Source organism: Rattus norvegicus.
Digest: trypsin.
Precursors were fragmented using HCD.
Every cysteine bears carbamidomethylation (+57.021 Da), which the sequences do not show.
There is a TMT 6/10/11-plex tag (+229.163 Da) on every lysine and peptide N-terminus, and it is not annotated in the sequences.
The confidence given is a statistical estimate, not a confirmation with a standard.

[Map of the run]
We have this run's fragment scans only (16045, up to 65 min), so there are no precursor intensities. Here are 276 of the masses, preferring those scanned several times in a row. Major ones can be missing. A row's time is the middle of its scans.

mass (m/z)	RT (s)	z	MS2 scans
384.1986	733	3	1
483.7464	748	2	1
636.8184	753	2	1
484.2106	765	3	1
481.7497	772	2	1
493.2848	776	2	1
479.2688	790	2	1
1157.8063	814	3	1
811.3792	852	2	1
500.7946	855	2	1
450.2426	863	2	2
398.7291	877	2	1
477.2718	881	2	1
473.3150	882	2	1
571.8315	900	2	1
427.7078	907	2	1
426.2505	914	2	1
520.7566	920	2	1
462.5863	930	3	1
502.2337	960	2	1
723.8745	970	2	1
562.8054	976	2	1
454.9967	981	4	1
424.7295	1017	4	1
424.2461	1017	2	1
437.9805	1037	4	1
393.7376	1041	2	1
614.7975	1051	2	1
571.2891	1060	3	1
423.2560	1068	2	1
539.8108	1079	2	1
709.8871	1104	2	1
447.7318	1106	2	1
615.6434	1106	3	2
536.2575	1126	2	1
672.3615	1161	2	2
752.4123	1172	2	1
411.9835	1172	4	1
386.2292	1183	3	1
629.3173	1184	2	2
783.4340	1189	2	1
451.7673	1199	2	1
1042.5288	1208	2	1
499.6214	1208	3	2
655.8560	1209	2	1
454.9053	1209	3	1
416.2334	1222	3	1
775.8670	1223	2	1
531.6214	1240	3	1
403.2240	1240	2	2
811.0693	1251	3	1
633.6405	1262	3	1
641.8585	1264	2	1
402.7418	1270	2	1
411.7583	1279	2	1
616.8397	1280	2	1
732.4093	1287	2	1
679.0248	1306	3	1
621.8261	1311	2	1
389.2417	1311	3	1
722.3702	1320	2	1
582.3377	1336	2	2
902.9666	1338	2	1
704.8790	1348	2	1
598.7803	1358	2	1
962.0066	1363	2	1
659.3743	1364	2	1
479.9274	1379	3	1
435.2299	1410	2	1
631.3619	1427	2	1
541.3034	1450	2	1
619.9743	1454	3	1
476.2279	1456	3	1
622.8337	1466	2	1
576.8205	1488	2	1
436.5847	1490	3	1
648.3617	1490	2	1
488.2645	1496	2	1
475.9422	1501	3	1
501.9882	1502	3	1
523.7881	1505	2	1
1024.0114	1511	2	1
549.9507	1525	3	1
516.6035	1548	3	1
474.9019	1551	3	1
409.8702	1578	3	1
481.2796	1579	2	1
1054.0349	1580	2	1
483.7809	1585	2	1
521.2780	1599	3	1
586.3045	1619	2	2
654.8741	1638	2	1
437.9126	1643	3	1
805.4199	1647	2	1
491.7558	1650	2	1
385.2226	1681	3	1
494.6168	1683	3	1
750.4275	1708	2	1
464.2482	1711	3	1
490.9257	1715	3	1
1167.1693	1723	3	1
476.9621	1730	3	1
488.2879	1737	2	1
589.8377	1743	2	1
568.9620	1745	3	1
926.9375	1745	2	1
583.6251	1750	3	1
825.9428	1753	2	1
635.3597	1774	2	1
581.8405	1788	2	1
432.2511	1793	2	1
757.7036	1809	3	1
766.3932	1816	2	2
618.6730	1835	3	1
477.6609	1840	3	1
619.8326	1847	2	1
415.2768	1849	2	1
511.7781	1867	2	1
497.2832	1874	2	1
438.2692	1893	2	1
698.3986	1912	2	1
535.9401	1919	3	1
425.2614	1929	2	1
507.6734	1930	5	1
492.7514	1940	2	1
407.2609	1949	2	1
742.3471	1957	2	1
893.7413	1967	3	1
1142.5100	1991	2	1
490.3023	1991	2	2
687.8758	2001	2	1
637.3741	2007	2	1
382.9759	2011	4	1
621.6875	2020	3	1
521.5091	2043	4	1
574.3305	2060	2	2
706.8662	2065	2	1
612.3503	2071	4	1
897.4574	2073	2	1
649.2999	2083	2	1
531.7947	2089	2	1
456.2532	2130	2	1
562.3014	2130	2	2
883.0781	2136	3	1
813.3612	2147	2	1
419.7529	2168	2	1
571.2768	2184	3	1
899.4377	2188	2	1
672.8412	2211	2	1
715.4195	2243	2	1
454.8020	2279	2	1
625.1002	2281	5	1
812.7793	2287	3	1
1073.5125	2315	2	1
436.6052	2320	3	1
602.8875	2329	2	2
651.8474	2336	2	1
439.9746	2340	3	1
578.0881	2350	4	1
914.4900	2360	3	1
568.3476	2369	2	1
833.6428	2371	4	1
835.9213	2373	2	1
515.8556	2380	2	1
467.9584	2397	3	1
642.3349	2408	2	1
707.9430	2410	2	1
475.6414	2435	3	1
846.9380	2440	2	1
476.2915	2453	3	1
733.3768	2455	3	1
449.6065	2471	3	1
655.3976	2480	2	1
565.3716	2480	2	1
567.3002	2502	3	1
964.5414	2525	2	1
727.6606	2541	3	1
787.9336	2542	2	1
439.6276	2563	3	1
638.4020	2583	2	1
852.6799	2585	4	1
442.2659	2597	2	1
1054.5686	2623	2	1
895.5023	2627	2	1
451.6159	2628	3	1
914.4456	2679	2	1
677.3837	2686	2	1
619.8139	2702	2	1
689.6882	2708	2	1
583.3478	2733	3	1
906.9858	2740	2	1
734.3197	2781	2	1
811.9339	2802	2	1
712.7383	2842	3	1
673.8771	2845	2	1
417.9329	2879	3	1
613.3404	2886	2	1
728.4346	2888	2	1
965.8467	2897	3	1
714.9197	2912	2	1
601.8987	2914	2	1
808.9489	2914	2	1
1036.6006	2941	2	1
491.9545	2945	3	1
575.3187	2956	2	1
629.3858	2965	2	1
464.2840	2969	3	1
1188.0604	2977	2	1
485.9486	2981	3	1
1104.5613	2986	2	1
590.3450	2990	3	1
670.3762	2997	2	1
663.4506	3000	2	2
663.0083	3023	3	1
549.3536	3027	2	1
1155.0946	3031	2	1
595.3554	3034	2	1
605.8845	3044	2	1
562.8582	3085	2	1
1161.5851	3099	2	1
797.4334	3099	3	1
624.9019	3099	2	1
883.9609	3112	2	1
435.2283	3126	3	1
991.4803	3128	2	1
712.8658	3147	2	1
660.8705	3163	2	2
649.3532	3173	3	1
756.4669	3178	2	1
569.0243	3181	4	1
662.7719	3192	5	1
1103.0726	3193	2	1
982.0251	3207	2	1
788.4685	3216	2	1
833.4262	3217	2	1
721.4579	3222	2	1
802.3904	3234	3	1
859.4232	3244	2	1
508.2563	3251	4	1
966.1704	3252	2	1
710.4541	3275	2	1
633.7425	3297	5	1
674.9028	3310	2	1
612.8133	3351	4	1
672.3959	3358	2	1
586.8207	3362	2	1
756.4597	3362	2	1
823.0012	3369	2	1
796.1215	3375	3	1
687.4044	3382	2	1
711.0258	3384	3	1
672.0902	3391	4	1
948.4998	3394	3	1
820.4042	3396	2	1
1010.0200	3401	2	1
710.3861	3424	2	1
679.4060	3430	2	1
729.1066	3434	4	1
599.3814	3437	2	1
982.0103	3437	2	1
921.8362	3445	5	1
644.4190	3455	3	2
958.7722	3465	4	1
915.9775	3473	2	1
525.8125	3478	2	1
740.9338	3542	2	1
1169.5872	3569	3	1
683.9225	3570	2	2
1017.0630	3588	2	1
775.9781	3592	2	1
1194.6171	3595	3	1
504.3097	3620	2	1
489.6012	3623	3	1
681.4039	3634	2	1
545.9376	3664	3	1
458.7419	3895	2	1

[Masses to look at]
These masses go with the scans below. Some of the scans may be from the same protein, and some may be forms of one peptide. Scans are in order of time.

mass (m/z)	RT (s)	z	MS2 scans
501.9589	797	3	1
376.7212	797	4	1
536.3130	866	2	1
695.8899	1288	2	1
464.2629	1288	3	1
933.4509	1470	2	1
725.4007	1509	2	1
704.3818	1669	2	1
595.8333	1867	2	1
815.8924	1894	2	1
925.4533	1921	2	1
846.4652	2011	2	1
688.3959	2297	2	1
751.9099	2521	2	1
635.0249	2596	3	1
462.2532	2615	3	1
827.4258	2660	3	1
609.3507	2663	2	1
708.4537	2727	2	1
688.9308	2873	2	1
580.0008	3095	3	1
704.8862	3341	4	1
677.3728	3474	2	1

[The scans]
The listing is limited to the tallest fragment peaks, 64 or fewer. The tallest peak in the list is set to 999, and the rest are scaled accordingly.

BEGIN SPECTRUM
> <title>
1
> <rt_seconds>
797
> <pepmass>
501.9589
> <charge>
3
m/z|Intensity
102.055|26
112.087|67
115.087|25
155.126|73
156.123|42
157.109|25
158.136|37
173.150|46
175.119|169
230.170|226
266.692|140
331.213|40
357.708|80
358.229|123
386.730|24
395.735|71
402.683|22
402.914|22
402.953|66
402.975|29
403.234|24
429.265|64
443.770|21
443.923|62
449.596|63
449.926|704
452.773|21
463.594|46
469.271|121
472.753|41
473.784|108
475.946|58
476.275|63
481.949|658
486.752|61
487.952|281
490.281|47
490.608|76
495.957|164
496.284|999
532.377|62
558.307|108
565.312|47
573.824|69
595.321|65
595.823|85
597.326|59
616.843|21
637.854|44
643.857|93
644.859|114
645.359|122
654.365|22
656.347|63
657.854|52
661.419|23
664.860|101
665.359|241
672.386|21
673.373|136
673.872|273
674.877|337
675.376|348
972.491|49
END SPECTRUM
Rank 1: QAEREEKR (firm, 99%)
Assignments:
496.284 → precursor-NH3+++
230.170 → whole tag
175.119 → y(1)
495.957 → precursor-H2O+++
266.692 → y(2)++
358.229 → b(1)
473.784 → y(5)++
558.307 → b(3)
357.708 → b(4)++
395.735 → y(4)++
573.824 → y(7)++
112.087 → Imm-R-NH3
429.265 → b(2)
532.377 → y(2)
486.752 → b(6)++
972.491 → b(6)
565.312 → y(7)-NH3++
331.213 → y(3)++
102.055 → Imm-E
157.109 → y(1)-H2O
386.730 → y(4)-H2O++
661.419 → y(3)

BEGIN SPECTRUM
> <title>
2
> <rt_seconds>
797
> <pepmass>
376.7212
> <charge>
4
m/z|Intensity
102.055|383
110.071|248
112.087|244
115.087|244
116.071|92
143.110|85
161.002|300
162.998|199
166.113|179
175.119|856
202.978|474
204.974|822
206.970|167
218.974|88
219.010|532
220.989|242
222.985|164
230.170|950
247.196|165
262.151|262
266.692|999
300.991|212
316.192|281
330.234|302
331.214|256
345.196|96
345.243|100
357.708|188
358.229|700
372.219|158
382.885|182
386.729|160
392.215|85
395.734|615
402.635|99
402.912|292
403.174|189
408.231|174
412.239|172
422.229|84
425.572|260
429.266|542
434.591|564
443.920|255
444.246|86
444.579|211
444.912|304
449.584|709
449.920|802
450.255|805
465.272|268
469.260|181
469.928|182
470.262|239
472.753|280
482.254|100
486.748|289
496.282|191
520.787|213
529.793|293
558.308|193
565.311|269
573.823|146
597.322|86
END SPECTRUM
Same neutral mass as scan 1, at another charge and at about the same time. Shared peaks include that scan's b(3), b(4)++, b(6)++, y(1), y(2)++, y(3)++, y(4)++ and y(7)++.
Rank 1: QAEREEKR (firm, 98%)
Assignments:
266.692 → y(2)++
230.170 → whole tag
175.119 → y(1)
358.229 → b(1)
395.734 → y(4)++
429.266 → b(2)
102.055 → Imm-E
330.234 → a(1)
529.793 → y(6)-NH3++
486.748 → b(6)++
316.192 → y(5)+++
565.311 → y(7)-NH3++
465.272 → y(5)-NH3++
331.214 → y(3)++
443.920 → b(7)+++
112.087 → Imm-R-NH3
558.308 → b(3)
357.708 → b(4)++
382.885 → y(7)+++
412.239 → b(2)-NH3
386.729 → y(4)-H2O++
372.219 → precursor-H2O++++
573.823 → y(7)++
422.229 → b(5)++

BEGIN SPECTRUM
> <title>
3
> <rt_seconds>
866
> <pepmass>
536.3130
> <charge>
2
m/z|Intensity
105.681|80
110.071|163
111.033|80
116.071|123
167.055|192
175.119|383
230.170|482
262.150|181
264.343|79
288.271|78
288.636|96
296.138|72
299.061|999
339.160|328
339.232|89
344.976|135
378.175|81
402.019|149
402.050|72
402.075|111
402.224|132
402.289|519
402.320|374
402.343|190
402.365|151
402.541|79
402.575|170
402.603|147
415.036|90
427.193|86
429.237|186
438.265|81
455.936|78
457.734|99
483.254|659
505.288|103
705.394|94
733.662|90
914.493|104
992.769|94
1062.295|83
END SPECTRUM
Rank 1: unknown

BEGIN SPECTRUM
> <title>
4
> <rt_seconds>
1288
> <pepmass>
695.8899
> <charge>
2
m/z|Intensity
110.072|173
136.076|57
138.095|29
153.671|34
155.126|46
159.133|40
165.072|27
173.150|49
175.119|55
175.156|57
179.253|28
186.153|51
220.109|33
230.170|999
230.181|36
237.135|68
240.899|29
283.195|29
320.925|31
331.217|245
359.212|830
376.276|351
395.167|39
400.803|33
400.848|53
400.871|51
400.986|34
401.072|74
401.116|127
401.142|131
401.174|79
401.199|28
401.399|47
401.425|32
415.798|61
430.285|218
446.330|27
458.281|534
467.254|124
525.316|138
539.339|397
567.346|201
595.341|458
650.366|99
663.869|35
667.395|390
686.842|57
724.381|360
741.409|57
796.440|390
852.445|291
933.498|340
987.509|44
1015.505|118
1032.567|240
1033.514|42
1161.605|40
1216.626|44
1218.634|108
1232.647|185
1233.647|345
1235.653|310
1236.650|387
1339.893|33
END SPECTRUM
Rank 1: EVHEQYK (firm, 99%)
Assignments:
230.170 → whole tag
359.212 → b(1)
458.281 → b(2)
595.341 → b(3)
539.339 → y(2)
667.395 → y(3)
796.440 → y(4)
724.381 → b(4)
376.276 → y(1)
933.498 → y(5)
852.445 → b(5)
331.217 → a(1)
1032.567 → y(6)
430.285 → a(2)
567.346 → a(3)
110.072 → Imm-H
467.254 → y(5)++
1015.505 → b(6)
650.366 → y(3)-NH3
237.135 → VH internal
136.076 → Imm-Y
987.509 → a(6)
395.167 → HEQ internal

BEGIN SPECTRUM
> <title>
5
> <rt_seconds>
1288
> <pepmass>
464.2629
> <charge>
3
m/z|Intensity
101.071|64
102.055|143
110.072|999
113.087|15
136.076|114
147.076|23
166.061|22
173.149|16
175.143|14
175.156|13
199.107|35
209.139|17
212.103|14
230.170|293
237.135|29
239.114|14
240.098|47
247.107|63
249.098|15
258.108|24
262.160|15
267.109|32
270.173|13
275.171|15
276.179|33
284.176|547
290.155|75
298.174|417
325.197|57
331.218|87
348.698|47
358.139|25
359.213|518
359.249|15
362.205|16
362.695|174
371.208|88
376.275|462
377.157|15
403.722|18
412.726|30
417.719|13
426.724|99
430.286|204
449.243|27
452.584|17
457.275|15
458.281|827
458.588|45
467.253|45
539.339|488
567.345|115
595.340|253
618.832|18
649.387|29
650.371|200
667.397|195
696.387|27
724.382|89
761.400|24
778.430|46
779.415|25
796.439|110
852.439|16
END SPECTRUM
Same neutral mass as scan 4, in a different charge state and at about the same time. The peaks in common include scan 4's b(3), b(4), b(5), y(1), y(2), y(3), y(4) and y(5)++.
Rank 1: EVHEQYK (firm, 99%)
Assignments:
110.072 → Imm-H
458.281 → b(2)
359.213 → b(1)
539.339 → y(2)
376.275 → y(1)
298.174 → b(3)++
230.170 → whole tag
595.340 → b(3)
430.286 → a(2)
650.371 → y(3)-NH3
667.397 → y(3)
362.695 → b(4)++
102.055 → Imm-E
567.345 → a(3)
136.076 → Imm-Y
796.439 → y(4)
426.724 → b(5)++
724.382 → b(4)
331.218 → a(1)
101.071 → Imm-Q
240.098 → EQ-H2O internal
778.430 → y(4)-H2O
467.253 → y(5)++
458.588 → precursor-NH3+++
267.109 → HE internal
237.135 → VH internal
649.387 → y(3)-H2O
696.387 → a(4)
779.415 → y(4)-NH3
258.108 → EQ internal
209.139 → VH-CO internal
852.439 → b(5)
249.098 → HE-H2O internal
359.249 → y(1)-NH3
239.114 → HE-CO internal
417.719 → b(5)-H2O++
270.173 → y(2)++

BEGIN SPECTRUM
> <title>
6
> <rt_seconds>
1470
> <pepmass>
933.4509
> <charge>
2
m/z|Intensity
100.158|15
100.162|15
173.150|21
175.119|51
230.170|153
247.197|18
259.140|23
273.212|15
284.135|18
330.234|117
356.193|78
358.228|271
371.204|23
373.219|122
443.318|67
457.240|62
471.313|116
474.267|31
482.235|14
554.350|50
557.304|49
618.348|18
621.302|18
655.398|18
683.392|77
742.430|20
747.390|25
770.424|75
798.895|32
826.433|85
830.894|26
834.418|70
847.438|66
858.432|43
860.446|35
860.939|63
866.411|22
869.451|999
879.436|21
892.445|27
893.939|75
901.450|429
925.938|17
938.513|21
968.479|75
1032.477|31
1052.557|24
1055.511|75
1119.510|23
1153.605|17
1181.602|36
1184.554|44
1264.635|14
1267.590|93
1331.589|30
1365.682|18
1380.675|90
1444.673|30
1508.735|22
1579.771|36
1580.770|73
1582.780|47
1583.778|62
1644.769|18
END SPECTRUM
Rank 1: QLM[+15.9949]ESPANEM[+15.9949]TPTR (firm, 99%)
Assignments:
901.450 → precursor-CH4SO++
358.228 → b(1)
230.170 → whole tag
373.219 → y(3)
330.234 → a(1)
471.313 → b(2)
356.193 → y(3)-NH3
683.392 → b(4)-CH4SO
1055.511 → y(10)-CH4SO
968.479 → y(9)-CH4SO
770.424 → b(5)-CH4SO
834.418 → b(5)
443.318 → a(2)
457.240 → y(4)-NH3
175.119 → y(1)
554.350 → b(3)-CH4SO
557.304 → y(5)-CH4SO
1184.554 → y(11)-CH4SO
1181.602 → b(9)-CH4SO
1032.477 → y(9)
474.267 → y(4)
1444.673 → y(13)-CH4SO
1331.589 → y(12)-CH4SO
747.390 → b(4)
1052.557 → b(8)-CH4SO
259.140 → y(2)-NH3
1119.510 → y(10)
938.513 → b(7)-CH4SO
621.302 → y(5)
618.348 → b(3)

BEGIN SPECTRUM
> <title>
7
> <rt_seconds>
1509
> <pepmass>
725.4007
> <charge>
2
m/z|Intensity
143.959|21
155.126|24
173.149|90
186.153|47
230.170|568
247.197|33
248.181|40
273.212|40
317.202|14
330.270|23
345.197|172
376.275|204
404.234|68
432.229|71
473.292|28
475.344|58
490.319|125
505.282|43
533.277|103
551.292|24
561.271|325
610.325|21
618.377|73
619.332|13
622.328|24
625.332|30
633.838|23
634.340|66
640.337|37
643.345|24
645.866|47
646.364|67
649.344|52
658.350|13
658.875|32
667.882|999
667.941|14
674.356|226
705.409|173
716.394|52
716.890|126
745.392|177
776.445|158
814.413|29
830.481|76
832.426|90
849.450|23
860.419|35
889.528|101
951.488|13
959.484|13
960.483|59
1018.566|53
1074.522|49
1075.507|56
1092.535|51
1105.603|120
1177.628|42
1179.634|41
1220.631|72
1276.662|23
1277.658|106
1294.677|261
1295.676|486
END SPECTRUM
Rank 1: DSELASQNK (firm, 99%)
Assignments:
230.170 → whole tag
561.271 → b(3)
674.356 → b(4)
376.275 → y(1)
745.392 → b(5)
705.409 → y(4)
345.197 → b(1)
776.445 → y(5)
716.890 → precursor-NH3++
490.319 → y(2)
1105.603 → y(8)
533.277 → a(3)
889.528 → y(6)
832.426 → b(6)
618.377 → y(3)
432.229 → b(2)
404.234 → a(2)
646.364 → a(4)
960.483 → b(7)
1018.566 → y(7)
716.394 → precursor-H2O++
1074.522 → b(8)
814.413 → b(6)-H2O
473.292 → y(2)-NH3
317.202 → a(1)

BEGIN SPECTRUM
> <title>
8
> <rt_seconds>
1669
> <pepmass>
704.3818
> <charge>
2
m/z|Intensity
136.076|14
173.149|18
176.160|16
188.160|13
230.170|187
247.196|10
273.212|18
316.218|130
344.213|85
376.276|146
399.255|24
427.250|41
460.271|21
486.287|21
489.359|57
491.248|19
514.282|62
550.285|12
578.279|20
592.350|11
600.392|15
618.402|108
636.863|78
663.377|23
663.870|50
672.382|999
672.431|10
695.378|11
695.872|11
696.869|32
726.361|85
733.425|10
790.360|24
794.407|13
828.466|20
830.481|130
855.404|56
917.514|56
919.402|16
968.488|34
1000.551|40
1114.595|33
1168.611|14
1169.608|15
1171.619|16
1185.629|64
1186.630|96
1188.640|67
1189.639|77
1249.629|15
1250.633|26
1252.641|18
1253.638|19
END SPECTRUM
Rank 1: NM[+15.9949]SPDEIK (firm, 99%)
Assignments:
672.382 → precursor-CH4SO++
230.170 → whole tag
376.276 → y(1)
830.481 → y(5)
316.218 → a(1)
618.402 → y(3)
344.213 → b(1)
726.361 → b(5)-CH4SO
514.282 → b(3)-CH4SO
489.359 → y(2)
917.514 → y(6)
855.404 → b(6)-CH4SO
427.250 → b(2)-CH4SO
1000.551 → y(7)-CH4SO
968.488 → b(7)-CH4SO
790.360 → b(5)
578.279 → b(3)
491.248 → b(2)
919.402 → b(6)
600.392 → y(3)-H2O
550.285 → a(3)
695.378 → precursor-H2O++
695.872 → precursor-NH3++
733.425 → y(4)

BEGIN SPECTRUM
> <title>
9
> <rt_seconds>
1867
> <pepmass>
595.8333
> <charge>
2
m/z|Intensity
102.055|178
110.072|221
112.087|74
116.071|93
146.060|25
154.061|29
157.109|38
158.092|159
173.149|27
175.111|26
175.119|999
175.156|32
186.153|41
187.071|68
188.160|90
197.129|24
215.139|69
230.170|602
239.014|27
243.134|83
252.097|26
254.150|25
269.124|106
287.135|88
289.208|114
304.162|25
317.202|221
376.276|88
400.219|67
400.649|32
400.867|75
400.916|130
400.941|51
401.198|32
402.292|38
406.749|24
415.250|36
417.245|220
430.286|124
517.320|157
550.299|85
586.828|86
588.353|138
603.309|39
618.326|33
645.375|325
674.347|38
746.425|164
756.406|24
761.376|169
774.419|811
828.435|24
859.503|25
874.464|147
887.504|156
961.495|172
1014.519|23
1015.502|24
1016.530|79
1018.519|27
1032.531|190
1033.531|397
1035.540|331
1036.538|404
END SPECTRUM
Rank 1: SLSAGEIER (firm, 99%)
Assignments:
175.119 → y(1)
774.419 → b(6)
230.170 → whole tag
645.375 → b(5)
317.202 → b(1)
417.245 → y(3)
102.055 → Imm-E
761.376 → y(7)
746.425 → a(6)
158.092 → y(1)-NH3
517.320 → b(3)
887.504 → b(7)
874.464 → y(8)
588.353 → b(4)
430.286 → b(2)
289.208 → a(1)
287.135 → y(2)-NH3
586.828 → precursor-H2O++
243.134 → EI internal
112.087 → Imm-R-NH3
215.139 → EI-CO internal
187.071 → GE internal
400.219 → y(3)-NH3
603.309 → y(5)
157.109 → y(1)-H2O
674.347 → y(6)
402.292 → a(2)
304.162 → y(2)
859.503 → a(7)
756.406 → b(6)-H2O

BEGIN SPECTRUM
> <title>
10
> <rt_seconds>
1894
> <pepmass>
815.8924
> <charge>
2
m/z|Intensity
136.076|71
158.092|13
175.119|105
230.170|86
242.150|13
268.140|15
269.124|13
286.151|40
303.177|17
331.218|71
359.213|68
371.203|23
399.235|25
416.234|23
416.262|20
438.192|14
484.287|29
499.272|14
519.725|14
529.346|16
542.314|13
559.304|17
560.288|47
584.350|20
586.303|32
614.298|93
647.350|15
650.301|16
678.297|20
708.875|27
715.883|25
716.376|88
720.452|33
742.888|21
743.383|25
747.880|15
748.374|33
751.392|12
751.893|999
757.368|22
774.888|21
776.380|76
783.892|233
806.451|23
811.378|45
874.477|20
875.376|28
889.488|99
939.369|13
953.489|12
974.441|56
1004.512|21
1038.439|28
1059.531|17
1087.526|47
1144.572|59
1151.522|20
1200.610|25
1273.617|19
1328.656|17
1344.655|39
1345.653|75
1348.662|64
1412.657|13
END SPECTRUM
Rank 1: EGM[+15.9949]DM[+15.9949]NYIIQR (firm, 99%)
Assignments:
783.892 → precursor-CH4SO++
175.119 → y(1)
889.488 → y(7)-CH4SO
614.298 → b(4)-CH4SO
230.170 → whole tag
136.076 → Imm-Y
331.218 → a(1)
359.213 → b(1)
286.151 → y(2)-NH3
875.376 → b(6)-CH4SO
1038.439 → b(7)-CH4SO
399.235 → y(3)-NH3
806.451 → y(6)
416.234 → b(2)
1004.512 → y(8)-CH4SO
678.297 → b(4)
416.262 → y(3)
1151.522 → b(8)-CH4SO
303.177 → y(2)
650.301 → a(4)
529.346 → y(4)
499.272 → b(3)-CH4SO
939.369 → b(6)
158.092 → y(1)-NH3
953.489 → y(7)

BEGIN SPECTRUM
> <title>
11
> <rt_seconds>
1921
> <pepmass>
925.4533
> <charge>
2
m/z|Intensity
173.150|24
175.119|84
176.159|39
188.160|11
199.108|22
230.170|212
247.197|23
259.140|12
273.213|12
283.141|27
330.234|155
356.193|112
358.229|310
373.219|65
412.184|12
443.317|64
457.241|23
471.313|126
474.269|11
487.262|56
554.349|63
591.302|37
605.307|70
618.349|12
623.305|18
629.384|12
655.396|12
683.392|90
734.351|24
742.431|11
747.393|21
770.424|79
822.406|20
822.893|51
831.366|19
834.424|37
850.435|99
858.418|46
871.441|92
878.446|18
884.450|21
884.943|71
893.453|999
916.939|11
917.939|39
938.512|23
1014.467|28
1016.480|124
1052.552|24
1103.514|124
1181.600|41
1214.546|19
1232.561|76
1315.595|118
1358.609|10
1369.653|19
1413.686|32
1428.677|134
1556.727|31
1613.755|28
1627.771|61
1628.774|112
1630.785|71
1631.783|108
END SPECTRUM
Compared with scan 6, the neutral mass is about 16.00 Da lighter. The peaks in common include scan 6's b(1), b(2), b(3), b(4), b(5), y(1), y(3) and y(4). Shifted by that mass: scan 6's y(5) to 605.307, y(9) to 1016.480, y(10) to 1103.514.
Rank 1: QLM[+15.9949]ESPANEMTPTR (firm, 99%)
Assignments:
893.453 → precursor-CH4SO++
358.229 → b(1)
230.170 → whole tag
330.234 → a(1)
1428.677 → y(13)-CH4SO
471.313 → b(2)
1103.514 → y(10)
1016.480 → y(9)
1315.595 → y(12)-CH4SO
356.193 → y(3)-NH3
683.392 → b(4)-CH4SO
175.119 → y(1)
770.424 → b(5)-CH4SO
1232.561 → y(11)
605.307 → y(5)
373.219 → y(3)
443.317 → a(2)
554.349 → b(3)-CH4SO
1181.600 → b(9)-CH4SO
834.424 → b(5)
1413.686 → b(11)-CH4SO
1556.727 → b(12)-H2O
283.141 → PAN internal
734.351 → y(6)
1052.552 → b(8)-CH4SO
938.512 → b(7)-CH4SO
457.241 → y(4)-NH3
747.393 → b(4)
1214.546 → y(11)-H2O
831.366 → y(7)-NH3
259.140 → y(2)-NH3
412.184 → PANE internal
618.349 → b(3)
916.939 → precursor-NH3++
474.269 → y(4)

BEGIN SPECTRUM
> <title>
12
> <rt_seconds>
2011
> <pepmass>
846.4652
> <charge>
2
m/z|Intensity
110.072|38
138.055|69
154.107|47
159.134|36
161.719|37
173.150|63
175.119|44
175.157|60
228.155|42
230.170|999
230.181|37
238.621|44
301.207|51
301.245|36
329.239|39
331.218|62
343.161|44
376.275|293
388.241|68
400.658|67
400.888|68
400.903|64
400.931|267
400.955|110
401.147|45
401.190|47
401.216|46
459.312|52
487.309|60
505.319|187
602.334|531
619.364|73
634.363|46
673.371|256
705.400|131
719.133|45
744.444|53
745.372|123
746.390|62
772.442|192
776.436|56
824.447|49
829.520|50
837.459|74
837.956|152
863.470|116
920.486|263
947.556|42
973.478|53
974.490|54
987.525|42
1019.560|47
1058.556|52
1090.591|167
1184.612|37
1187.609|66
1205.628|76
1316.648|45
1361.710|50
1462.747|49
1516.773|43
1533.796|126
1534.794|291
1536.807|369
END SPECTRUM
Rank 1: TGVDAVGSAAEEK (firm, 99%)
Assignments:
230.170 → whole tag
602.334 → b(4)
376.275 → y(1)
920.486 → y(7)
673.371 → b(5)
772.442 → b(6)
505.319 → y(2)
1090.591 → y(9)
837.956 → precursor-NH3++
705.400 → y(4)
863.470 → y(6)
1205.628 → y(10)
837.459 → precursor-H2O++
388.241 → b(2)
1187.609 → b(11)
331.218 → b(1)
487.309 → b(3)
776.436 → y(5)
744.444 → a(6)
459.312 → a(3)
1058.556 → b(10)
1361.710 → y(12)
1019.560 → y(8)
634.363 → y(3)
1316.648 → b(12)
343.161 → GVDA internal
987.525 → b(9)

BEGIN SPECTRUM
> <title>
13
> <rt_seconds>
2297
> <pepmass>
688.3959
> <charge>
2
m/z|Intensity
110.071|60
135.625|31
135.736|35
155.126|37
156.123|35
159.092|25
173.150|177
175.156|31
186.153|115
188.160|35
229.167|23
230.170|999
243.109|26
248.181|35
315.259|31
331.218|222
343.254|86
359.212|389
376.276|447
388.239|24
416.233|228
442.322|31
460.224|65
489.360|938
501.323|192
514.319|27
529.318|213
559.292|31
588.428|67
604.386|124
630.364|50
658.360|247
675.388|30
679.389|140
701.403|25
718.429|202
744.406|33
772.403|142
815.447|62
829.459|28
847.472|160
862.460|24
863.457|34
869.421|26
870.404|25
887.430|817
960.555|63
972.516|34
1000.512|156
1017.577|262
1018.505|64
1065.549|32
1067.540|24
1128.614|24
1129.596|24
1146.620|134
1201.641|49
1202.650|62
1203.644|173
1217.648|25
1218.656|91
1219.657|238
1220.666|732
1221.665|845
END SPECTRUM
Rank 1: EGLENDLK (firm, 99%)
Assignments:
230.170 → whole tag
489.360 → y(2)
887.430 → b(6)
376.276 → y(1)
359.212 → b(1)
1017.577 → y(7)
658.360 → b(4)
416.233 → b(2)
331.218 → a(1)
529.318 → b(3)
718.429 → y(4)
501.323 → a(3)
847.472 → y(5)
1000.512 → b(7)
772.403 → b(5)
679.389 → precursor-H2O++
604.386 → y(3)
960.555 → y(6)
630.364 → a(4)
972.516 → a(7)
744.406 → a(5)
829.459 → y(5)-H2O
869.421 → b(6)-H2O
701.403 → y(4)-NH3
870.404 → b(6)-NH3
388.239 → a(2)

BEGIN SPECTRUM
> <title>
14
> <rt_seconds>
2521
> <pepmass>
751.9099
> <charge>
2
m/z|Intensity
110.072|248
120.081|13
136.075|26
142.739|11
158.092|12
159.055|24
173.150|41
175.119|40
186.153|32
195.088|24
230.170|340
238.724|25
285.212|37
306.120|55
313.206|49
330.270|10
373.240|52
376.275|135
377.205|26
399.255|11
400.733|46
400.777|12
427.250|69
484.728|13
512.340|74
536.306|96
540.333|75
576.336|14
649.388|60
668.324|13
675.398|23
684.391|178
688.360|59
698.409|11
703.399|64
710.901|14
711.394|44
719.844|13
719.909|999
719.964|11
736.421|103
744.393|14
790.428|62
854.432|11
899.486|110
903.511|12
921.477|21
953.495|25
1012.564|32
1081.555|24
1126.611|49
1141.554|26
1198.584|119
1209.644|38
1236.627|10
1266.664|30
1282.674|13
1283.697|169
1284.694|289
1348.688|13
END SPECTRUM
Rank 1: M[+15.9949]NLYSLCK (firm, 99%)
Assignments:
719.909 → precursor-CH4SO++
230.170 → whole tag
376.275 → y(1)
899.486 → y(5)
736.421 → y(4)
536.306 → y(2)
540.333 → b(3)-CH4SO
427.250 → b(2)-CH4SO
703.399 → b(4)-CH4SO
790.428 → b(5)-CH4SO
649.388 → y(3)
1126.611 → y(7)
1012.564 → y(6)
377.205 → b(1)
136.075 → Imm-Y
576.336 → a(3)
903.511 → b(6)-CH4SO
854.432 → b(5)

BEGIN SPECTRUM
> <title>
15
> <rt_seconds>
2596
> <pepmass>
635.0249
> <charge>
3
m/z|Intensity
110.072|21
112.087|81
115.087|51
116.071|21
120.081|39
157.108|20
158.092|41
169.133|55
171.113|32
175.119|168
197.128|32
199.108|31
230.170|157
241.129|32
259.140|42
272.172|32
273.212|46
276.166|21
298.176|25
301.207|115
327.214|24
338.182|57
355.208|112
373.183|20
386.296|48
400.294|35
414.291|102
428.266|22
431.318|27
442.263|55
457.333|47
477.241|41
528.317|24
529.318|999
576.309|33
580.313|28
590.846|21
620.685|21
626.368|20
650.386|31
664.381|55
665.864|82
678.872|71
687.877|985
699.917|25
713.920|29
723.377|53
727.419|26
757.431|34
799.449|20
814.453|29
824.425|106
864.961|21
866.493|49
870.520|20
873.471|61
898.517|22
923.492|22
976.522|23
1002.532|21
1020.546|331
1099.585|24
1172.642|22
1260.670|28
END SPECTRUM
Rank 1: ALDPTRPVTFVSNTR (firm, 99%)
Assignments:
529.318 → b(3)
687.877 → y(12)++
1020.546 → y(9)
175.119 → y(1)
230.170 → whole tag
301.207 → b(1)
355.208 → PTR internal
824.425 → y(7)
414.291 → b(2)
112.087 → Imm-R-NH3
678.872 → y(12)-H2O++
664.381 → b(10)++
442.263 → b(6)++
169.133 → PV-CO internal
723.377 → y(6)
866.493 → b(6)-NH3
386.296 → a(2)
273.212 → a(1)
259.140 → y(2)-NH3
158.092 → y(1)-NH3
477.241 → y(4)
120.081 → Imm-F
757.431 → b(12)++
576.309 → y(5)
171.113 → PT-CO internal
197.128 → PV internal
199.108 → PT internal
713.920 → b(11)++
814.453 → b(13)++
1260.670 → y(11)-NH3
580.313 → y(10)-NH3++
727.419 → b(5)
298.176 → PVT internal
923.492 → y(8)
276.166 → y(2)
590.846 → b(9)++
1002.532 → y(9)-H2O
373.183 → y(3)-NH3
626.368 → b(4)
157.108 → y(1)-H2O

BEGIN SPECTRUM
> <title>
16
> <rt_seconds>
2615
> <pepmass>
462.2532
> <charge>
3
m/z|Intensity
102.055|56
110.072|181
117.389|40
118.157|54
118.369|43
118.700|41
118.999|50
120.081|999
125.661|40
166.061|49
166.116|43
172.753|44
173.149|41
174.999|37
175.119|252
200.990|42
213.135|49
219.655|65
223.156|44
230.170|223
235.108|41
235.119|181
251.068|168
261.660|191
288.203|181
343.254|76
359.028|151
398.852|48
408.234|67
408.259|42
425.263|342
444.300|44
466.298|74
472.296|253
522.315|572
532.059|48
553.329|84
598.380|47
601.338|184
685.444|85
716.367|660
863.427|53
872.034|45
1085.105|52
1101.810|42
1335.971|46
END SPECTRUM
Rank 1: IEEDFPHIR (firm, 99%)
Assignments:
120.081 → Imm-F
716.367 → b(4)
522.315 → y(4)
425.263 → y(3)
472.296 → b(2)
175.119 → y(1)
230.170 → whole tag
261.660 → y(4)++
601.338 → b(3)
110.072 → Imm-H
235.119 → PH internal
288.203 → y(2)
343.254 → b(1)
408.234 → y(3)-NH3
102.055 → Imm-E
863.427 → b(5)
213.135 → y(3)++
444.300 → a(2)

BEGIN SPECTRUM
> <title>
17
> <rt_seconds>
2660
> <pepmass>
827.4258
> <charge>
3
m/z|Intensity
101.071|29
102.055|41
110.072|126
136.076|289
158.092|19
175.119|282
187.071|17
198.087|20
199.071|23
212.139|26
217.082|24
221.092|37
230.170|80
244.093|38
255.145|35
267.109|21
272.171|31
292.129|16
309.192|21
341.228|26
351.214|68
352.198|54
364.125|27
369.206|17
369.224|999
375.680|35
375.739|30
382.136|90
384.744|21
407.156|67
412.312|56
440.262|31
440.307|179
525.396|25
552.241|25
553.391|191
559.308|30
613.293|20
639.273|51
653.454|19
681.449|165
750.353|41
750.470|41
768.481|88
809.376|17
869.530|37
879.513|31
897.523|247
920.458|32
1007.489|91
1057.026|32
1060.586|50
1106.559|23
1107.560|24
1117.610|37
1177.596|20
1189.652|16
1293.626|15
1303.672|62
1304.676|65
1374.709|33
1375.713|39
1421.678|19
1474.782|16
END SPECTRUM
Rank 1: PIIQSEYGADAVSGLHEDPPR (firm, 99%)
Assignments:
369.224 → y(3)
136.076 → Imm-Y
175.119 → y(1)
897.523 → b(6)
553.391 → b(3)
440.307 → b(2)
681.449 → b(4)
110.072 → Imm-H
1007.489 → y(9)
382.136 → HED internal
768.481 → b(5)
230.170 → whole tag
351.214 → y(3)-H2O
407.156 → YGAD internal
1304.676 → b(10) iso1
1303.672 → b(10)
412.312 → a(2)
352.198 → y(3)-NH3
1060.586 → b(7)
750.353 → y(6)
102.055 → Imm-E
750.470 → b(5)-H2O
1375.713 → b(11) iso1
244.093 → GAD internal
221.092 → YG internal
869.530 → a(6)
1117.610 → b(8)
375.680 → y(6)++
255.145 → y(2)-NH3
1374.709 → b(11)
920.458 → y(8)
272.171 → y(2)
879.513 → b(6)-H2O
101.071 → Imm-Q
364.125 → HED-H2O internal
525.396 → a(3)
217.082 → SE internal
1107.560 → y(10) iso1
199.071 → SE-H2O internal
1106.559 → y(10)
267.109 → HE internal
1177.596 → y(11)
613.293 → y(5)
158.092 → y(1)-NH3
653.454 → a(4)
187.071 → AD internal
292.129 → YGA internal

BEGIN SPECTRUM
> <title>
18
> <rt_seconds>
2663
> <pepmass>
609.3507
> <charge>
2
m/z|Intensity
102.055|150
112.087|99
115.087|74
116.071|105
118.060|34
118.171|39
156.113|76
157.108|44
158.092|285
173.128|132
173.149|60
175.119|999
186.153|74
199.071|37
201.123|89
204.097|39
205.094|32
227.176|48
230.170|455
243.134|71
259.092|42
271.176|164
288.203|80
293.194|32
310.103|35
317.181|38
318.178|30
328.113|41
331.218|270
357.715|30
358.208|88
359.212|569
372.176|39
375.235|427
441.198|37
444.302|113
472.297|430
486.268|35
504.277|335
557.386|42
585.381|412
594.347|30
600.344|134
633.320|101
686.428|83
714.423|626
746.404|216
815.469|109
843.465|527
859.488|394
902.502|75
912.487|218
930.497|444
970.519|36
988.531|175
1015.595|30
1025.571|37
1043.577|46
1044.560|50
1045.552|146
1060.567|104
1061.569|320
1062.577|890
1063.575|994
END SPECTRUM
Rank 1: EILEESLR (firm, 99%)
Assignments:
175.119 → y(1)
714.423 → b(4)
359.212 → b(1)
843.465 → b(5)
230.170 → whole tag
930.497 → b(6)
472.297 → b(2)
375.235 → y(3)
585.381 → b(3)
859.488 → y(7)
504.277 → y(4)
158.092 → y(1)-NH3
331.218 → a(1)
912.487 → b(6)-H2O
746.404 → y(6)
271.176 → y(2)-NH3
102.055 → Imm-E
600.344 → precursor-H2O++
173.128 → SL-CO internal
444.302 → a(2)
815.469 → a(5)
633.320 → y(5)
112.087 → Imm-R-NH3
201.123 → SL internal
358.208 → y(3)-NH3
686.428 → a(4)
288.203 → y(2)
902.502 → a(6)
243.134 → LE internal
227.176 → IL internal
1043.577 → b(7)
157.108 → y(1)-H2O
557.386 → a(3)
259.092 → EE internal
372.176 → LEE internal
1025.571 → b(7)-H2O
486.268 → y(4)-H2O

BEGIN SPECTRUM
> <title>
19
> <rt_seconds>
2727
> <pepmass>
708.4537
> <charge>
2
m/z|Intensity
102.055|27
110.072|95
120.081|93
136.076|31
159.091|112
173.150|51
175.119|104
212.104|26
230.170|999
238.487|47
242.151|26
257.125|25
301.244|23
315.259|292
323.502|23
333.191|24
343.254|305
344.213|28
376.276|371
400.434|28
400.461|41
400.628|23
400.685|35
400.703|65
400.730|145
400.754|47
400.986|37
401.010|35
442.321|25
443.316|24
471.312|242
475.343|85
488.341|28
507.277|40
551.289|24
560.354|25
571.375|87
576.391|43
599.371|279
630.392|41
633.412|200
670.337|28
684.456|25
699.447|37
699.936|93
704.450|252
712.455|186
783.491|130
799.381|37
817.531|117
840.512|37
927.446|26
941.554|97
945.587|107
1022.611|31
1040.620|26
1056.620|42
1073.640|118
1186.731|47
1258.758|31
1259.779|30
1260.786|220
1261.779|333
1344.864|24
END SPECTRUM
Rank 1: IQQLAGTVK (firm, 99%)
Assignments:
230.170 → whole tag
376.276 → y(1)
343.254 → b(1)
315.259 → a(1)
599.371 → b(3)
704.450 → y(5)
471.312 → b(2)
633.412 → y(4)
712.455 → b(4)
783.491 → b(5)
1073.640 → y(8)
817.531 → y(6)
945.587 → y(7)
941.554 → b(7)
699.936 → precursor-NH3++
571.375 → a(3)
475.343 → y(2)
400.754 → y(6)-NH3++
576.391 → y(3)
1056.620 → y(8)-NH3
840.512 → b(6)
699.447 → precursor-H2O++
1022.611 → b(8)-H2O
344.213 → y(5)-NH3++
242.151 → QL internal
1040.620 → b(8)
684.456 → a(4)
257.125 → QQ internal
443.316 → a(2)

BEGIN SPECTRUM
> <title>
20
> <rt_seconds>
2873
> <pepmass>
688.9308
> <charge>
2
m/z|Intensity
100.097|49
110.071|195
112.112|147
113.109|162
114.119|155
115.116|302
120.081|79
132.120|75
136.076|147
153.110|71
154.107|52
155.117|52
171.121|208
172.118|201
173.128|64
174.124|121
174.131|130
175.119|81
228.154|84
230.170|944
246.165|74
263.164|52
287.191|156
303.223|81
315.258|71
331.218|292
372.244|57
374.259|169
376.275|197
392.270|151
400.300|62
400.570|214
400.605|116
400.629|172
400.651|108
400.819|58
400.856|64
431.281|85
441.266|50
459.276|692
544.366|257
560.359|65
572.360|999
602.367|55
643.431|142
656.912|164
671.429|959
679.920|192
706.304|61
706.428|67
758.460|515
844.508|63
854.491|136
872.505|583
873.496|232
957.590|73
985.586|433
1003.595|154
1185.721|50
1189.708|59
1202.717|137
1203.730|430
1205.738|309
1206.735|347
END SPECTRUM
Rank 1: no peptide assigned

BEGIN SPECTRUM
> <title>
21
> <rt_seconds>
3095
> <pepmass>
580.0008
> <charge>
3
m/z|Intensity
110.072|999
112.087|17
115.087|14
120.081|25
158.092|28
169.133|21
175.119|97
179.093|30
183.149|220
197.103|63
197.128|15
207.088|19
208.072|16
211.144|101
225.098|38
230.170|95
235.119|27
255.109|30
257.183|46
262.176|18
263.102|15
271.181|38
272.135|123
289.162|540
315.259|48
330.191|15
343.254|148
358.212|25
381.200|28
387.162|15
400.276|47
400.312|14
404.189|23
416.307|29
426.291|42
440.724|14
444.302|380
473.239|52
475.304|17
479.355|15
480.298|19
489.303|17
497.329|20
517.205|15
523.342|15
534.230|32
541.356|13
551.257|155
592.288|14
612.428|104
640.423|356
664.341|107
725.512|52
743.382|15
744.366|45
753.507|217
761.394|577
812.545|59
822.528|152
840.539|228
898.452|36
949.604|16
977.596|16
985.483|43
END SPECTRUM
Rank 1: LTPVLSHPIFDNR (firm, 99%)
Assignments:
110.072 → Imm-H
761.394 → y(6)
289.162 → y(2)
444.302 → b(2)
640.423 → b(4)
840.539 → b(6)
183.149 → PI-CO internal
753.507 → b(5)
551.257 → y(4)
822.528 → b(6)-H2O
343.254 → b(1)
272.135 → y(2)-NH3
664.341 → y(5)
612.428 → a(4)
211.144 → PI internal
175.119 → y(1)
230.170 → whole tag
197.103 → SH-CO internal
812.545 → a(6)
473.239 → PIFD internal
725.512 → a(5)
315.259 → a(1)
744.366 → y(6)-NH3
985.483 → y(8)
426.291 → b(2)-H2O
225.098 → SH internal
898.452 → y(7)
534.230 → y(4)-NH3
416.307 → a(2)
381.200 → y(6)++
158.092 → y(1)-NH3
235.119 → HP internal
120.081 → Imm-F
358.212 → PIF internal
404.189 → y(3)
169.133 → PV-CO internal
480.298 → b(7)-H2O++
207.088 → SH-H2O internal
489.303 → b(7)++
112.087 → Imm-R-NH3
977.596 → b(7)
949.604 → a(7)
523.342 → b(3)-H2O
263.102 → FD internal
743.382 → y(6)-H2O
197.128 → PV internal
387.162 → y(3)-NH3
440.724 → y(7)-H2O++
541.356 → b(3)

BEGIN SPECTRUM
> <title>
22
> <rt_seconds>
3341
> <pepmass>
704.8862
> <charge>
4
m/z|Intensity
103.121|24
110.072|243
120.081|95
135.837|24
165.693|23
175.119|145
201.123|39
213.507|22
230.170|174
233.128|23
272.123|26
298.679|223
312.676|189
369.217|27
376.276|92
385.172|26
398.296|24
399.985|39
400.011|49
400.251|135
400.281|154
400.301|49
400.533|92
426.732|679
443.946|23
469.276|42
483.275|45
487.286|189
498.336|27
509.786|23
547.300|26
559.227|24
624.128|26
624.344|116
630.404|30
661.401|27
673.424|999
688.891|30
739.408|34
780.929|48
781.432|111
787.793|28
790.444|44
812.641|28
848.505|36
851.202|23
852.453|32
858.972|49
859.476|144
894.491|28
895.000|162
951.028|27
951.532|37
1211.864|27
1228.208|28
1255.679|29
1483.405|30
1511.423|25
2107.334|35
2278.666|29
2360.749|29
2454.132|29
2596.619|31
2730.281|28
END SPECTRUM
Rank 1: WAHLDIAGVM[+15.9949]TNKDEIPYLR (firm, 99%)
Assignments:
426.732 → b(5)++
110.072 → Imm-H
312.676 → b(3)++
487.286 → b(2)
230.170 → whole tag
175.119 → y(1)
624.344 → b(3)
483.275 → b(6)++
790.444 → y(6)
469.276 → b(2)-H2O
739.408 → y(10)++
852.453 → b(5)
688.891 → y(9)++
369.217 → b(4)++
661.401 → y(5)
547.300 → b(8)++
509.786 → b(7)-H2O++

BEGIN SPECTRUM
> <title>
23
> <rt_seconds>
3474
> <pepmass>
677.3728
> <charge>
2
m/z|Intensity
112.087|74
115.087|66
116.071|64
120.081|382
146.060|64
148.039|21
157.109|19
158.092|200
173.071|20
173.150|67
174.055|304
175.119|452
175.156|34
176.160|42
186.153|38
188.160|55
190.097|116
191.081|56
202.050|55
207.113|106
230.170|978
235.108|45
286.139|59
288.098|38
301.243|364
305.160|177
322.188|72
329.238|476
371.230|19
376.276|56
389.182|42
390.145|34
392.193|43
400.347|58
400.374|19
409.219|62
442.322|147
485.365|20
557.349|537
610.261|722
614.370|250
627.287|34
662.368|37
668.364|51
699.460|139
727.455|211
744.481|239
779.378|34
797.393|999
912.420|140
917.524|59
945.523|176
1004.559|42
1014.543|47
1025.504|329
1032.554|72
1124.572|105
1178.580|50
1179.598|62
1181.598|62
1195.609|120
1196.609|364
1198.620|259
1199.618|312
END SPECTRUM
Rank 1: VLDGLW[+31.9898]SFR (good, 90%)
Assignments:
797.393 → y(6)
230.170 → whole tag
610.261 → y(4)-NH3
557.349 → b(3)
329.238 → b(1)
175.119 → y(1)
120.081 → Imm-F
301.243 → a(1)
1025.504 → y(8)
614.370 → b(4)
727.455 → b(5)
158.092 → y(1)-NH3
305.160 → y(2)-NH3
945.523 → b(6)
442.322 → b(2)
912.420 → y(7)
699.460 → a(5)
207.113 → SF-CO internal
112.087 → Imm-R-NH3
1032.554 → b(7)
322.188 → y(2)
409.219 → y(3)
286.139 → LDG internal
917.524 → a(6)
668.364 → precursor-H2O++
1014.543 → b(7)-H2O
235.108 → SF internal
392.193 → y(3)-NH3
389.182 → GLW[+31.9898] internal
1004.559 → a(7)
779.378 → y(6)-H2O
627.287 → y(4)
157.109 → y(1)-H2O

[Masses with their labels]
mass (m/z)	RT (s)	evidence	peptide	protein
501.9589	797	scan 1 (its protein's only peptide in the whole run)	QAEREEKR	Snrpb (rests on one peptide)
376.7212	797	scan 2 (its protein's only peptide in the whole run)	QAEREEKR	Snrpb (rests on one peptide)
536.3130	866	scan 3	unlabelled	-
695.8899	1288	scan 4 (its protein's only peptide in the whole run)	EVHEQYK	Ro60 (rests on one peptide)
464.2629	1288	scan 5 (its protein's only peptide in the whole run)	EVHEQYK	Ro60 (rests on one peptide)
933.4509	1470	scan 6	QLM[+15.9949]ESPANEM[+15.9949]TPTR	Lap3
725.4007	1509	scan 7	DSELASQNK	Pds5b
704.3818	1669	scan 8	NM[+15.9949]SPDEIK	Sap30bp
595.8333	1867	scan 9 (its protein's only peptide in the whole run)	SLSAGEIER	Svs6 (rests on one peptide)
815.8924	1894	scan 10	EGM[+15.9949]DM[+15.9949]NYIIQR	Sap30bp
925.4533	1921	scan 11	QLM[+15.9949]ESPANEMTPTR	Lap3
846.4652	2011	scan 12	TGVDAVGSAAEEK	Sap30bp
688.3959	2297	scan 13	EGLENDLK	Pdcd6ip
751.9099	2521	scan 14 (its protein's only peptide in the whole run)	M[+15.9949]NLYSLCK	Nek7 (rests on one peptide)
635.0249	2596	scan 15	ALDPTRPVTFVSNTR	Gusb
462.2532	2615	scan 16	IEEDFPHIR	Pds5b
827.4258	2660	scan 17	PIIQSEYGADAVSGLHEDPPR	Gusb
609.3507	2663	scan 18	EILEESLR	Pdcd6ip
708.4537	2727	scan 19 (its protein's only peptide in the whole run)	IQQLAGTVK	Traf5 (rests on one peptide)
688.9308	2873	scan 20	unlabelled	-
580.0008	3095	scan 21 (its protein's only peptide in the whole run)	LTPVLSHPIFDNR	Rela (rests on one peptide)
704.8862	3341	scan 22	WAHLDIAGVM[+15.9949]TNKDEIPYLR	Lap3
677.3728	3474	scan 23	VLDGLW[+31.9898]SFR	Gusb

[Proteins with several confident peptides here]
- Scans 6, 11 and 22: 2 peptides of Cytosol aminopeptidase (Lap3, Q68FS4). These scans cover residues 201-214 and 477-496 of its 519 residues.
- Scans 7 and 16: 2 peptides of Sister chromatid cohesion protein PDS5 homolog B (Pds5b, Q6TRW4). These scans cover residues 304-312 and 699-707 of its 1447 residues.
- Scans 8, 10 and 12: 3 peptides of SAP30 binding protein (Sap30bp, F7FPJ9). These scans cover residues 26-38, 111-118 and 145-155 of its 308 residues.
- Scans 13 and 18: 2 peptides of Programmed cell death 6-interacting protein (Pdcd6ip, Q9QZA2). These scans cover residues 454-461 and 572-579 of its 873 residues.
- Scans 15, 17 and 23: 3 peptides of Beta-glucuronidase (Gusb, P06760). These scans cover residues 40-48, 468-482 and 531-551 of its 648 residues.